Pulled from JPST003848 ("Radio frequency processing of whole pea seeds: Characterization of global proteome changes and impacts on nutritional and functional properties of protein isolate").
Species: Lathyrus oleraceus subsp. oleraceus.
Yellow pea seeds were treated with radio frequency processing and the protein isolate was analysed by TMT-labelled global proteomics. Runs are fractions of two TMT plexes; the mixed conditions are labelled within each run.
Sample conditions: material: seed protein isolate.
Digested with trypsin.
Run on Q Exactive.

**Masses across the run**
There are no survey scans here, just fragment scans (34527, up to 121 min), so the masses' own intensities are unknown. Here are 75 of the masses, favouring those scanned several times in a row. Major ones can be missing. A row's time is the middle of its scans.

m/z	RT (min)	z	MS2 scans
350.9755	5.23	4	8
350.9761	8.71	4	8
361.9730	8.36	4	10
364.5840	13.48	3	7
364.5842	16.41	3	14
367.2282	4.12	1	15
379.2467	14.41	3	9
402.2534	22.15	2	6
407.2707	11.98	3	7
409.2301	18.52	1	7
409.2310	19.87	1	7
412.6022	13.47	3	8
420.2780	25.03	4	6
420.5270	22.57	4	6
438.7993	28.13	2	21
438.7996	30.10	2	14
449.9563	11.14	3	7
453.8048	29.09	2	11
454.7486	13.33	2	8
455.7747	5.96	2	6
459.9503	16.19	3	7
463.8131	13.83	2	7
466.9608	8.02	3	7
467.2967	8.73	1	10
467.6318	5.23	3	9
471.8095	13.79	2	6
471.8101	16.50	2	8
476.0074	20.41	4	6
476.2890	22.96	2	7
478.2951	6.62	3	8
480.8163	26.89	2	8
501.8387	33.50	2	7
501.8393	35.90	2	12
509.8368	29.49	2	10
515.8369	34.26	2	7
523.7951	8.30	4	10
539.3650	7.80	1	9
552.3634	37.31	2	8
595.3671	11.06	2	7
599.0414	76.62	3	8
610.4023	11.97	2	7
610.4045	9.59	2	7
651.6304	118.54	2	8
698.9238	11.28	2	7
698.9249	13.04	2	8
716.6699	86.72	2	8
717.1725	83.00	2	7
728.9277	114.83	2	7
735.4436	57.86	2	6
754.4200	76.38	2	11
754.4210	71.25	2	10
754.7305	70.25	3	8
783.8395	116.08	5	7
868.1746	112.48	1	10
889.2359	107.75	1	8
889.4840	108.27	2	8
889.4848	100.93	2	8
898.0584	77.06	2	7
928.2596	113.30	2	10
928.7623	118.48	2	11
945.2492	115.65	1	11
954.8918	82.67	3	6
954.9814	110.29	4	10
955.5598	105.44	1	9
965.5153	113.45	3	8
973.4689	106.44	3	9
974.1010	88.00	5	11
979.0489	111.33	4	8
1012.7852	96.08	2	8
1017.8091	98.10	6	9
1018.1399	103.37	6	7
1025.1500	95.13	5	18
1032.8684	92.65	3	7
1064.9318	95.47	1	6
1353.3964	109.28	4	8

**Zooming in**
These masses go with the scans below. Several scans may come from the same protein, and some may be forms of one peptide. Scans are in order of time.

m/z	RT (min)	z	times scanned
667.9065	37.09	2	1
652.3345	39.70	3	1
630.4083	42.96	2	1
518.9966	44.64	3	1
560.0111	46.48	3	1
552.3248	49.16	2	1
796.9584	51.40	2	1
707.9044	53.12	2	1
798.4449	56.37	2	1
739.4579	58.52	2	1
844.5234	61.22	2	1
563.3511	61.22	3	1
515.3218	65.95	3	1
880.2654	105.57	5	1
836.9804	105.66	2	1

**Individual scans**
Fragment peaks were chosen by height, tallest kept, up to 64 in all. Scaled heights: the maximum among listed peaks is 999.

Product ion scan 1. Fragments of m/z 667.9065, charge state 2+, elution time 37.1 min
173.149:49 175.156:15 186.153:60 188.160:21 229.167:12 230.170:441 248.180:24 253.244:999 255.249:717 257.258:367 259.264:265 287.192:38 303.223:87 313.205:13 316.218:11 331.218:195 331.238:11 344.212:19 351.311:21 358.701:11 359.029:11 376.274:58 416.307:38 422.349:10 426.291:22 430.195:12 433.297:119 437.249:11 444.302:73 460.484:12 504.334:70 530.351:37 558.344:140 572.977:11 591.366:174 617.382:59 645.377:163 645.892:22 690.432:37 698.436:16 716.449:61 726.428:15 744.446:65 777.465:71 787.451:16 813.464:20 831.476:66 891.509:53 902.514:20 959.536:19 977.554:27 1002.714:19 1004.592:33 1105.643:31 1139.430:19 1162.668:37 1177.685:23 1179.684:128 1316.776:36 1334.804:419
Ranked matches:
1. [TMT6plex]-TLNSVSAGK[TMT6plex] [99%]
Protein: 26S proteasome non-ATPase regulatory subunit 12 A, variant 2 (KIW84_071340, A0A9D4ZVW5)
Peak labels: 230.170 tag ion, 303.223 a1, 331.218 b1, 376.274 y1, 416.307 a2, 426.291 b2-H2O, 433.297 y2, 437.249 y7-H2O²⁺, 444.302 b2, 504.334 y3, 530.351 a3, 558.344 b3, 591.366 y4, 617.382 a4, 645.377 b4, 690.432 y5, 716.449 a5, 726.428 b5-H2O, 744.446 b5, 777.465 y6, 813.464 b6-H2O, 831.476 b6, 891.509 y7, 902.514 b7, 959.536 b8, 1004.592 y8, 1334.804 p

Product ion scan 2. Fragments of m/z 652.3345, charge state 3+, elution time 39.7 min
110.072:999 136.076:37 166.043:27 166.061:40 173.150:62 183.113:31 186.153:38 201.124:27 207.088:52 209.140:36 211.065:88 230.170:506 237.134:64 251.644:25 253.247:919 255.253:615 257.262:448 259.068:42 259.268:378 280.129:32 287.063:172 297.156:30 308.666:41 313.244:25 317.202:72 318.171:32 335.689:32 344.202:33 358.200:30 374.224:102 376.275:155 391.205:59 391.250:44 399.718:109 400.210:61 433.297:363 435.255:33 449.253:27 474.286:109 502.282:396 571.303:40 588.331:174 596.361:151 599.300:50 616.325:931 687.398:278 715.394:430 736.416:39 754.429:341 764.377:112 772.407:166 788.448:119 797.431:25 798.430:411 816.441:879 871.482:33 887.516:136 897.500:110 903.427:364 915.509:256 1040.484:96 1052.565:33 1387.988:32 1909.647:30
Ranked matches:
1. [+229.1629]-SGQNVTVHC[+45.9877]TGYGK[+229.1629] [90%]
Protein: peptidylprolyl isomerase (KIW84_015691, A0A9D5BRB5)
Peak labels: 110.072 Imm-H, 136.076 Imm-Y, 183.113 VT-H2O internal, 201.124 VT internal, 209.140 VH-CO internal, 230.170 tag ion, 237.134 VH internal, 259.068 HC[+45.9877]-CO internal, 287.063 HC[+45.9877] internal, 317.202 b1, 374.224 b2, 376.275 y1, 433.297 y2, 474.286 a3, 502.282 b3, 588.331 a4, 596.361 y3, 599.300 b4-NH3, 616.325 b4, 687.398 a5, 715.394 b5, 736.416 y5-H2O, 754.429 y5, 788.448 a6, 798.430 b6-H2O, 816.441 b6, 887.516 a7, 897.500 b7-H2O, 903.427 y6, 915.509 b7, 1040.484 y7, 1052.565 b8

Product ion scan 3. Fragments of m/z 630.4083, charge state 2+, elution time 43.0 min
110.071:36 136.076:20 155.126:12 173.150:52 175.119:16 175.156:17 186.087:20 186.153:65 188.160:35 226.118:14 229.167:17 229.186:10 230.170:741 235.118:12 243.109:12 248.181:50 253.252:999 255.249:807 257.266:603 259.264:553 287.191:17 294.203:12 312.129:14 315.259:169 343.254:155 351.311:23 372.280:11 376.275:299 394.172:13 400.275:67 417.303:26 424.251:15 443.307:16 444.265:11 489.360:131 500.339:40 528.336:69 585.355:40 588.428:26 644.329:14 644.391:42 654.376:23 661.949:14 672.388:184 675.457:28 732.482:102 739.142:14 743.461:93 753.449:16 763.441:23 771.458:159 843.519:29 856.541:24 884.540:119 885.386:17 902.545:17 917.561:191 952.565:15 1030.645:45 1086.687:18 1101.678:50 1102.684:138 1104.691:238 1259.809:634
Ranked matches:
1. [TMT6plex]-IGQGSVIK[TMT6plex] [99%]
Protein: peptidylprolyl isomerase (KIW84_015691, A0A9D5BRB5)
Peak labels: 230.170 tag ion, 243.109 GQG internal, 315.259 a1, 343.254 b1, 372.280 a2, 376.275 y1, 400.275 b2, 489.360 y2, 500.339 a3, 528.336 b3, 585.355 b4, 588.428 y3, 644.391 a5, 654.376 b5-H2O, 672.388 b5, 675.457 y4, 732.482 y5, 743.461 a6, 753.449 b6-H2O, 771.458 b6, 843.519 y6-NH3, 856.541 a7, 884.540 b7, 917.561 y7, 1259.809 p

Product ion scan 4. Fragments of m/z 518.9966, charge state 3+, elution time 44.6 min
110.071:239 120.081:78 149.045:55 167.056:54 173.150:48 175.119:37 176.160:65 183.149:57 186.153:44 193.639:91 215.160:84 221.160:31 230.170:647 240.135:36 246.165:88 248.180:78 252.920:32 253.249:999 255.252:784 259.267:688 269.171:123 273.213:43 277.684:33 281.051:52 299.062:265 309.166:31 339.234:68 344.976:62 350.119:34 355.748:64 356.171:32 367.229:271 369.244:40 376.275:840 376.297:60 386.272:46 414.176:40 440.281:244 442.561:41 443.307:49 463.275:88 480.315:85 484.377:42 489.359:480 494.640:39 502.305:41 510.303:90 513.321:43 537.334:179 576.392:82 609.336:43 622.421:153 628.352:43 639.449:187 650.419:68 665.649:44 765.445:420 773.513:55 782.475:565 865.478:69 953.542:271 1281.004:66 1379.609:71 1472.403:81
Ranked matches:
1. [TMT6plex]-RAPIDGNLLK[TMT6plex] [99%]
Protein: Triose phosphate/phosphate translocator, chloroplastic (P21727)
Peak labels: 193.639 b1²⁺, 230.170 tag ion, 269.171 b3-NH3²⁺, 277.684 b3²⁺, 376.275 y1, 386.272 b1, 440.281 b2-NH3, 489.359 y2, 513.321 p-NH3³⁺, 537.334 b3-NH3, 650.419 b4-NH3, 765.445 b5-NH3, 773.513 y5, 782.475 b5, 953.542 b7

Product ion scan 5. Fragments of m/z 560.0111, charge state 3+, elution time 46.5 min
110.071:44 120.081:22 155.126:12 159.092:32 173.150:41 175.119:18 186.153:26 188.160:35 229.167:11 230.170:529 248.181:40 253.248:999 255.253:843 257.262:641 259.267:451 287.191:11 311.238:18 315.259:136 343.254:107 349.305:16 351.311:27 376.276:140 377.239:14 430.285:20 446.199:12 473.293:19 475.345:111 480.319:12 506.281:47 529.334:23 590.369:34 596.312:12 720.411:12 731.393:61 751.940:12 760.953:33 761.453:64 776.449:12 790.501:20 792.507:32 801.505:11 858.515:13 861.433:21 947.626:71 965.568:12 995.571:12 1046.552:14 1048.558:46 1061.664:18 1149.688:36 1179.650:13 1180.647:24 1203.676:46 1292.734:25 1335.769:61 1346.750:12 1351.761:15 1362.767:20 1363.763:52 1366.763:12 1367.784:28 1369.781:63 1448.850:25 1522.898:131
Ranked matches:
1. [TMT6plex]-IWSDK[TMT6plex]DVK[TMT6plex] [99%]
Protein: aspartate-semialdehyde dehydrogenase (KIW84_070154, A0A9D4VFF3)
Peak labels: 159.092 Imm-W, 230.170 tag ion, 315.259 a1, 343.254 b1, 376.276 y1, 475.345 y2, 529.334 b2, 590.369 y3, 731.393 b4, 947.626 y4, 1149.688 y6, 1203.676 b6, 1335.769 y7

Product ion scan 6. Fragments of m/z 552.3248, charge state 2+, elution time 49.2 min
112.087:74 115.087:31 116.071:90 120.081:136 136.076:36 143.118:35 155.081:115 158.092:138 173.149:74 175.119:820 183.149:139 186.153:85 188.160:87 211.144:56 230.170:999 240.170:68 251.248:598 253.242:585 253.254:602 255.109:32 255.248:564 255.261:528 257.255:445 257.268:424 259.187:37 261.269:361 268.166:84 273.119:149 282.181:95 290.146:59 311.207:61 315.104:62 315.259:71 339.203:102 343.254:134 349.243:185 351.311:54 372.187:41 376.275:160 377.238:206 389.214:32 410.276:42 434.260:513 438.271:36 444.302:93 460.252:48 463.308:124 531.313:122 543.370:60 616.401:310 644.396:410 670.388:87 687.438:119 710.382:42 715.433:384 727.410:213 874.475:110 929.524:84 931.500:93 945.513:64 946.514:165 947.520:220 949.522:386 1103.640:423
Ranked matches:
1. [TMT6plex]-FGPIAVDR [99%]
Protein: aspartate-semialdehyde dehydrogenase (KIW84_070154, A0A9D4VFF3)
Peak labels: 112.087 Imm-R-NH3, 120.081 Imm-F, 158.092 y1-NH3, 175.119 y1, 230.170 tag ion, 268.166 GPI internal, 273.119 y2-NH3, 282.181 PIA internal, 290.146 y2, 339.203 GPIA internal, 349.243 a1, 372.187 y3-NH3, 377.238 b1, 389.214 y3, 434.260 b2, 460.252 y4, 531.313 b3, 616.401 a4, 644.396 b4, 670.388 y6, 687.438 a5, 710.382 y7-NH3, 715.433 b5, 727.410 y7, 929.524 b7, 1103.640 p

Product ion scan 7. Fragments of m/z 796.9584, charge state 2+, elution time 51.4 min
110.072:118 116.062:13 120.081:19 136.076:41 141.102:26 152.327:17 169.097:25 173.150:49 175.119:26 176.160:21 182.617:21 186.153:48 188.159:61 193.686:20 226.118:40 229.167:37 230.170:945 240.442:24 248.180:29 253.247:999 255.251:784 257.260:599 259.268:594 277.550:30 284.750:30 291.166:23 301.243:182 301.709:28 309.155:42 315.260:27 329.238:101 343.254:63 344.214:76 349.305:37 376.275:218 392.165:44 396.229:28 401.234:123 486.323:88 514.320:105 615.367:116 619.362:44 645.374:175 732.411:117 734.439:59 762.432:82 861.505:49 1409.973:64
Ranked matches:
1. [TMT6plex]-NGITFVSPGDK[TMT6plex] [95%]
Protein: phenylalanine--tRNA ligase (KIW84_041513, A0A9D4X9V9)
Peak labels: 120.081 Imm-F, 230.170 tag ion, 344.214 b1, 376.275 y1, 401.234 b2, 486.323 a3, 514.320 b3, 615.367 b4, 645.374 y4, 732.411 y5, 734.439 a5, 762.432 b5, 861.505 b6

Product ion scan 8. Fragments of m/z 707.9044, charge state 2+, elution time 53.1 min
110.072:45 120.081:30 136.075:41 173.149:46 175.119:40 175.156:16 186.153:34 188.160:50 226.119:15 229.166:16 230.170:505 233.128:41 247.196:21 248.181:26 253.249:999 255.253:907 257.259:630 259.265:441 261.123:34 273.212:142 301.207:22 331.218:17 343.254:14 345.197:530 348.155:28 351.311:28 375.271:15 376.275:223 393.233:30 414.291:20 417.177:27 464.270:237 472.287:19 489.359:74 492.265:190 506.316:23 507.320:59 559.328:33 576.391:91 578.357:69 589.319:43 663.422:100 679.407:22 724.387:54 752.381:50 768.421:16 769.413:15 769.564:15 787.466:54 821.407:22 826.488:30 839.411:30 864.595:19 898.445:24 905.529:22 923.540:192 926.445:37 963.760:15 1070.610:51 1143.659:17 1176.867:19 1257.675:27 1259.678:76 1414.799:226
Ranked matches:
1. [TMT6plex]-DFPYSSIK[TMT6plex] [99%]
Protein: aspartate-semialdehyde dehydrogenase (KIW84_070154, A0A9D4VFF3)
Peak labels: 120.081 Imm-F, 136.075 Imm-Y, 230.170 tag ion, 345.197 b1, 348.155 PYS internal, 376.275 y1, 464.270 a2, 489.359 y2, 492.265 b2, 576.391 y3, 589.319 b3, 663.422 y4, 724.387 a4, 752.381 b4, 821.407 b5-H2O, 826.488 y5, 839.411 b5, 898.445 a6, 905.529 y6-H2O, 923.540 y6, 926.445 b6, 1070.610 y7, 1414.799 p

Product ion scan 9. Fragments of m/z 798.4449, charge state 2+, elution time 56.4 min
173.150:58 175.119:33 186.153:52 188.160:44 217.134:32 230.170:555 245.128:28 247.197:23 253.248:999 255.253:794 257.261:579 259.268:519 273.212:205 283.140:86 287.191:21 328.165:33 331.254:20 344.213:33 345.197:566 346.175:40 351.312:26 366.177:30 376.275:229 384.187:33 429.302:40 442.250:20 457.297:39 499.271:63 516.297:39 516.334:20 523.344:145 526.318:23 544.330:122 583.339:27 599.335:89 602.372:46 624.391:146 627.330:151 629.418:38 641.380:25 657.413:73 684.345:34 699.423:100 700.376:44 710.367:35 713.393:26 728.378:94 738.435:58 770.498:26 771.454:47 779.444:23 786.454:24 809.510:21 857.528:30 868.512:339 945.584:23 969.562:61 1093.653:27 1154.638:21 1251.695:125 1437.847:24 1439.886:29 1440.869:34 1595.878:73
Ranked matches:
1. [TMT6plex]-DPGQTPFTFK[TMT6plex] [99%]
Protein: peptidylprolyl isomerase (KIW84_015691, A0A9D5BRB5)
Peak labels: 230.170 tag ion, 283.140 PGQ internal, 328.165 TPF-H2O internal, 345.197 b1, 346.175 TPF internal, 376.275 y1, 384.187 PGQT internal, 442.250 b2, 499.271 b3, 523.344 y2, 599.335 a4, 624.391 y3, 627.330 b4, 710.367 b5-H2O, 728.378 b5, 771.454 y4, 868.512 y5, 969.562 y6, 1154.638 y8, 1251.695 y9, 1595.878 p

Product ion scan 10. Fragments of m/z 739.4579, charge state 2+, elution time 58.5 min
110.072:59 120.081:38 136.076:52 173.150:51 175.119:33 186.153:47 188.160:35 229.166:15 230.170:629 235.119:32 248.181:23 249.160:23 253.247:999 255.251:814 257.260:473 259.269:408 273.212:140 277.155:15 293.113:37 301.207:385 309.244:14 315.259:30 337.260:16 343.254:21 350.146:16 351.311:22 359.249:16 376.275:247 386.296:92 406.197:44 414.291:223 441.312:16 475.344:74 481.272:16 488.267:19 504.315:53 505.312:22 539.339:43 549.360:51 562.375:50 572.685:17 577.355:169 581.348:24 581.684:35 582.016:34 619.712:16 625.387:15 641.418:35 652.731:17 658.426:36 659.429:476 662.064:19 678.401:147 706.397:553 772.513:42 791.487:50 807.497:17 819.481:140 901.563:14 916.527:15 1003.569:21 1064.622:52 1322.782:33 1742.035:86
Ranked matches:
1. [TMT6plex]-AIYEIPSVK[TMT6plex] [99%]
Protein: 26S proteasome non-ATPase regulatory subunit 12 A, variant 2 (KIW84_071340, A0A9D4ZVW5)
Peak labels: 136.076 Imm-Y, 230.170 tag ion, 273.212 a1, 301.207 b1, 359.249 y1-NH3, 376.275 y1, 386.296 a2, 406.197 IYE internal, 414.291 b2, 475.344 y2, 549.360 a3, 562.375 y3, 577.355 b3, 641.418 y4-H2O, 659.429 y4, 678.401 a4, 706.397 b4, 772.513 y5, 791.487 a5, 819.481 b5, 901.563 y6, 916.527 b6, 1003.569 b7, 1064.622 y7

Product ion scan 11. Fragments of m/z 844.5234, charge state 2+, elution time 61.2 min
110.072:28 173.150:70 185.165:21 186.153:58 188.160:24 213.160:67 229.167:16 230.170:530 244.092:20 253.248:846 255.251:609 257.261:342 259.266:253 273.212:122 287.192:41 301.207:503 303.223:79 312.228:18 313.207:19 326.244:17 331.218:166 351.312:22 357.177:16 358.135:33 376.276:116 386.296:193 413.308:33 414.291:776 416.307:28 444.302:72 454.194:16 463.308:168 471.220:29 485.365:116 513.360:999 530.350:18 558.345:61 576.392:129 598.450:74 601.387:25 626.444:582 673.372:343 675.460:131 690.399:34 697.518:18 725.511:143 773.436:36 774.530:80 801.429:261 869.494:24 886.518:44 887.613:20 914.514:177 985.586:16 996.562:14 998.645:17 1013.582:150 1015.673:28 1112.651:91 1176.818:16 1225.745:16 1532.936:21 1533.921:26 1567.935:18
Ranked matches:
1. [TMT6plex]-TLNDQIVVLSK[TMT6plex] [99%]
Protein: 26S proteasome non-ATPase regulatory subunit 12 A, variant 2 (KIW84_071340, A0A9D4ZVW5)
Peak labels: 230.170 tag ion, 303.223 a1, 312.228 IVV internal, 331.218 b1, 357.177 DQI internal, 358.135 NDQ internal, 376.276 y1, 416.307 a2, 444.302 b2, 463.308 y2, 471.220 LNDQ internal, 530.350 a3, 558.345 b3, 576.392 y3, 673.372 b4, 675.460 y4, 773.436 a5, 774.530 y5, 801.429 b5, 886.518 a6, 887.613 y6, 914.514 b6, 985.586 a7, 996.562 b7-NH3, 998.645 y7-NH3, 1013.582 b7, 1015.673 y7, 1112.651 b8, 1225.745 b9

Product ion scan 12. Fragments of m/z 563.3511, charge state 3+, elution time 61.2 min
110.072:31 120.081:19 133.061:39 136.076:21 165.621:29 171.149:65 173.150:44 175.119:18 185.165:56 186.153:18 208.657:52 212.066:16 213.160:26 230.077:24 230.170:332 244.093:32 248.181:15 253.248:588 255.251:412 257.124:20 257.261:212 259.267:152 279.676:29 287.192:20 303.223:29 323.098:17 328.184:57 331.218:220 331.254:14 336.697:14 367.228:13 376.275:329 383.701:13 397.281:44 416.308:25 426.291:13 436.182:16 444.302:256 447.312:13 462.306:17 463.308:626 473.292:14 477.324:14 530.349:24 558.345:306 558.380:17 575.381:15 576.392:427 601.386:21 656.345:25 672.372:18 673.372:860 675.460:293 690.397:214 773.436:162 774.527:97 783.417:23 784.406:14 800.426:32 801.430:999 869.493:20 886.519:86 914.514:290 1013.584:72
Same neutral mass as scan 11, at another charge and at about the same time. Shared peaks include scan 11's b5, b6, b7, y1, y2, y3, y4 and y5.
Ranked matches:
1. [TMT6plex]-TLNDQIVVLSK[TMT6plex] [99%]
Protein: 26S proteasome non-ATPase regulatory subunit 12 A, variant 2 (KIW84_071340, A0A9D4ZVW5)
Peak labels: 185.165 IV-CO internal, 213.160 IV internal, 230.077 ND internal, 230.170 tag ion, 244.093 DQ internal, 303.223 a1, 331.218 b1, 376.275 y1, 416.308 a2, 426.291 b2-H2O, 444.302 b2, 463.308 y2, 530.349 a3, 558.345 b3, 558.380 y3-H2O, 576.392 y3, 656.345 b4-NH3, 673.372 b4, 675.460 y4, 773.436 a5, 774.527 y5, 783.417 b5-H2O, 784.406 b5-NH3, 801.430 b5, 886.519 a6, 914.514 b6, 1013.584 b7

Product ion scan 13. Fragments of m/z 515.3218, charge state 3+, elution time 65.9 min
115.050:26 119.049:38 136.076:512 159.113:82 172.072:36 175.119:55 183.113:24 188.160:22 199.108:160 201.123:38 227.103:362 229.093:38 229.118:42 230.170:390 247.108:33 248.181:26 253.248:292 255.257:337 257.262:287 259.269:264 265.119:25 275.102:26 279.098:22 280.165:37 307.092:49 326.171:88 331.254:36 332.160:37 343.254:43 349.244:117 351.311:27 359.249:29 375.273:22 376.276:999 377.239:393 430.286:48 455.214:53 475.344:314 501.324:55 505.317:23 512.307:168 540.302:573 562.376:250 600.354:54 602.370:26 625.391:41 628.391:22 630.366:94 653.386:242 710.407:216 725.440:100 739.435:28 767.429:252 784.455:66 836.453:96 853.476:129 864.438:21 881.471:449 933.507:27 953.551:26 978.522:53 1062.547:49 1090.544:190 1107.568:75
Ranked matches:
1. [TMT6plex]-IEQLLNVEK[TMT6plex] [85%]
2. anything else [15%]
Protein: 26S proteasome non-ATPase regulatory subunit 12 A, variant 2 (KIW84_071340, A0A9D4ZVW5)
Peak labels: 230.170 tag ion, 343.254 b1, 359.249 y1-NH3, 376.276 y1, 505.317 y2, 600.354 b3

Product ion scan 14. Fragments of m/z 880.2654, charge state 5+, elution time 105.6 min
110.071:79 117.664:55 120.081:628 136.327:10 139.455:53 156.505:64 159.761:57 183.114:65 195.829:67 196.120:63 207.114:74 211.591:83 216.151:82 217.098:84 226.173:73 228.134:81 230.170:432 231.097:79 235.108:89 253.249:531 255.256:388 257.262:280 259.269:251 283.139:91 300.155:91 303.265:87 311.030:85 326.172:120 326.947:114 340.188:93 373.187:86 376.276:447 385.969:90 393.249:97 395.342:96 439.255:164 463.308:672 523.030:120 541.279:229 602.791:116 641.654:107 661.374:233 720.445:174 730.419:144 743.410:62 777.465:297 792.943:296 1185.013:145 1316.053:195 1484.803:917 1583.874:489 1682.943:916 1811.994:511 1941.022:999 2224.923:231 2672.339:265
Ranked matches:
1. [TMT6plex]-LTFEDK[TMT6plex]EYVVEELTEDSFNGVDIALFSAGGSISK[TMT6plex] [90%]
Protein: aspartate-semialdehyde dehydrogenase (KIW84_070154, A0A9D4VFF3)
Peak labels: 120.081 Imm-F, 207.114 SF-CO internal, 217.098 SF-H2O internal, 230.170 tag ion, 231.097 TE internal, 235.108 SF internal, 300.155 DIA internal, 376.276 y1, 463.308 y2, 661.374 b7²⁺, 720.445 y5, 777.465 y6, 1484.803 b8, 1583.874 b9, 1682.943 b10, 1811.994 b11, 1941.022 b12

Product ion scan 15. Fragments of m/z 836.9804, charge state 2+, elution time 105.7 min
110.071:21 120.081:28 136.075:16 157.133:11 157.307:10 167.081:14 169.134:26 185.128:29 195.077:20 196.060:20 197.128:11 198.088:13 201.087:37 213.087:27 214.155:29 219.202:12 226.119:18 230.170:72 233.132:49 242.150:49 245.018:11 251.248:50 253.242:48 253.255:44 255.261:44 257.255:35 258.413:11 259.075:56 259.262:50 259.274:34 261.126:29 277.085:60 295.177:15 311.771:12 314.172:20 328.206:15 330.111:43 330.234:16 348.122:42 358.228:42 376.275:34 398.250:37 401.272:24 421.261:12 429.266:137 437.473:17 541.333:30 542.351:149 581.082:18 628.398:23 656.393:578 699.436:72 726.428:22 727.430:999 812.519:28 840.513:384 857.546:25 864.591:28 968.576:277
Ranked matches:
1. [TMT6plex]-GAALNAIQIAEM[Oxidation]LL [99%]
Protein: aspartate-semialdehyde dehydrogenase (KIW84_070154, A0A9D4VFF3)
Peak labels: 157.133 AL-CO internal, 185.128 AL internal, 201.087 AE internal, 214.155 IQ-CO internal, 230.170 tag ion, 233.132 M[Oxidation]L-CO internal, 242.150 IQ internal, 259.075 EM[Oxidation]-H2O internal, 261.126 M[Oxidation]L internal, 277.085 EM[Oxidation] internal, 314.172 IAE internal, 330.111 AEM[Oxidation]-H2O internal, 330.234 a2, 348.122 AEM[Oxidation] internal, 358.228 b2, 401.272 a3, 429.266 b3, 542.351 b4, 628.398 a5, 656.393 b5, 699.436 a6, 727.430 b6, 812.519 a7, 840.513 b7, 968.576 b8

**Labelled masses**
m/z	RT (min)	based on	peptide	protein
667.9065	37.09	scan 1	[TMT6plex]-TLNSVSAGK[TMT6plex]	26S proteasome non-ATPase regulatory subunit 12 A, variant 2 (A0A9D4ZVW5)
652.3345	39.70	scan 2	[+229.1629]-SGQNVTVHC[+45.9877]TGYGK[+229.1629]	peptidylprolyl isomerase (A0A9D5BRB5)
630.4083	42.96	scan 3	[TMT6plex]-IGQGSVIK[TMT6plex]	peptidylprolyl isomerase (A0A9D5BRB5)
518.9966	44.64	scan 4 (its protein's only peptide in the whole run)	[TMT6plex]-RAPIDGNLLK[TMT6plex]	Triose phosphate/phosphate translocator, chloroplastic (P21727) (rests on one peptide)
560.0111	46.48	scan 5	[TMT6plex]-IWSDK[TMT6plex]DVK[TMT6plex]	aspartate-semialdehyde dehydrogenase (A0A9D4VFF3)
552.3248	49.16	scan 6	[TMT6plex]-FGPIAVDR	aspartate-semialdehyde dehydrogenase (A0A9D4VFF3)
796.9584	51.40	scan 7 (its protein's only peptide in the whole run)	[TMT6plex]-NGITFVSPGDK[TMT6plex]	phenylalanine--tRNA ligase (A0A9D4X9V9) (rests on one peptide)
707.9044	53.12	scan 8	[TMT6plex]-DFPYSSIK[TMT6plex]	aspartate-semialdehyde dehydrogenase (A0A9D4VFF3)
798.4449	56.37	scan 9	[TMT6plex]-DPGQTPFTFK[TMT6plex]	peptidylprolyl isomerase (A0A9D5BRB5)
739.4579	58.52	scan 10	[TMT6plex]-AIYEIPSVK[TMT6plex]	26S proteasome non-ATPase regulatory subunit 12 A, variant 2 (A0A9D4ZVW5)
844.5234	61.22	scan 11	[TMT6plex]-TLNDQIVVLSK[TMT6plex]	26S proteasome non-ATPase regulatory subunit 12 A, variant 2 (A0A9D4ZVW5)
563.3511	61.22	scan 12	[TMT6plex]-TLNDQIVVLSK[TMT6plex]	26S proteasome non-ATPase regulatory subunit 12 A, variant 2 (A0A9D4ZVW5)
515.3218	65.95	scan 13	[TMT6plex]-IEQLLNVEK[TMT6plex]	26S proteasome non-ATPase regulatory subunit 12 A, variant 2 (A0A9D4ZVW5)
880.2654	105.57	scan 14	[TMT6plex]-LTFEDK[TMT6plex]EYVVEELTEDSFNGVDIALFSAGGSISK[TMT6plex]	aspartate-semialdehyde dehydrogenase (A0A9D4VFF3)
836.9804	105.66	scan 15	[TMT6plex]-GAALNAIQIAEM[Oxidation]LL	aspartate-semialdehyde dehydrogenase (A0A9D4VFF3)

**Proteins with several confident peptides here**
- Scans 1, 10, 11, 12 and 13: 4 peptides of 26S proteasome non-ATPase regulatory subunit 12 A, variant 2 (KIW84_071340, A0A9D4ZVW5). These scans cover residues 11-19, 49-59, 94-102 and 239-247 of its 441 residues.
- Scans 2, 3 and 9: 3 peptides of peptidylprolyl isomerase (KIW84_015691, A0A9D5BRB5). These scans cover residues 18-31 and 44-61 of its 112 residues.
- Scans 5, 6, 8, 14 and 15: 5 peptides of aspartate-semialdehyde dehydrogenase (KIW84_070154, A0A9D4VFF3). These scans cover residues 64-71, 83-116, 118-125, 264-271 and 364-377 of its 377 residues.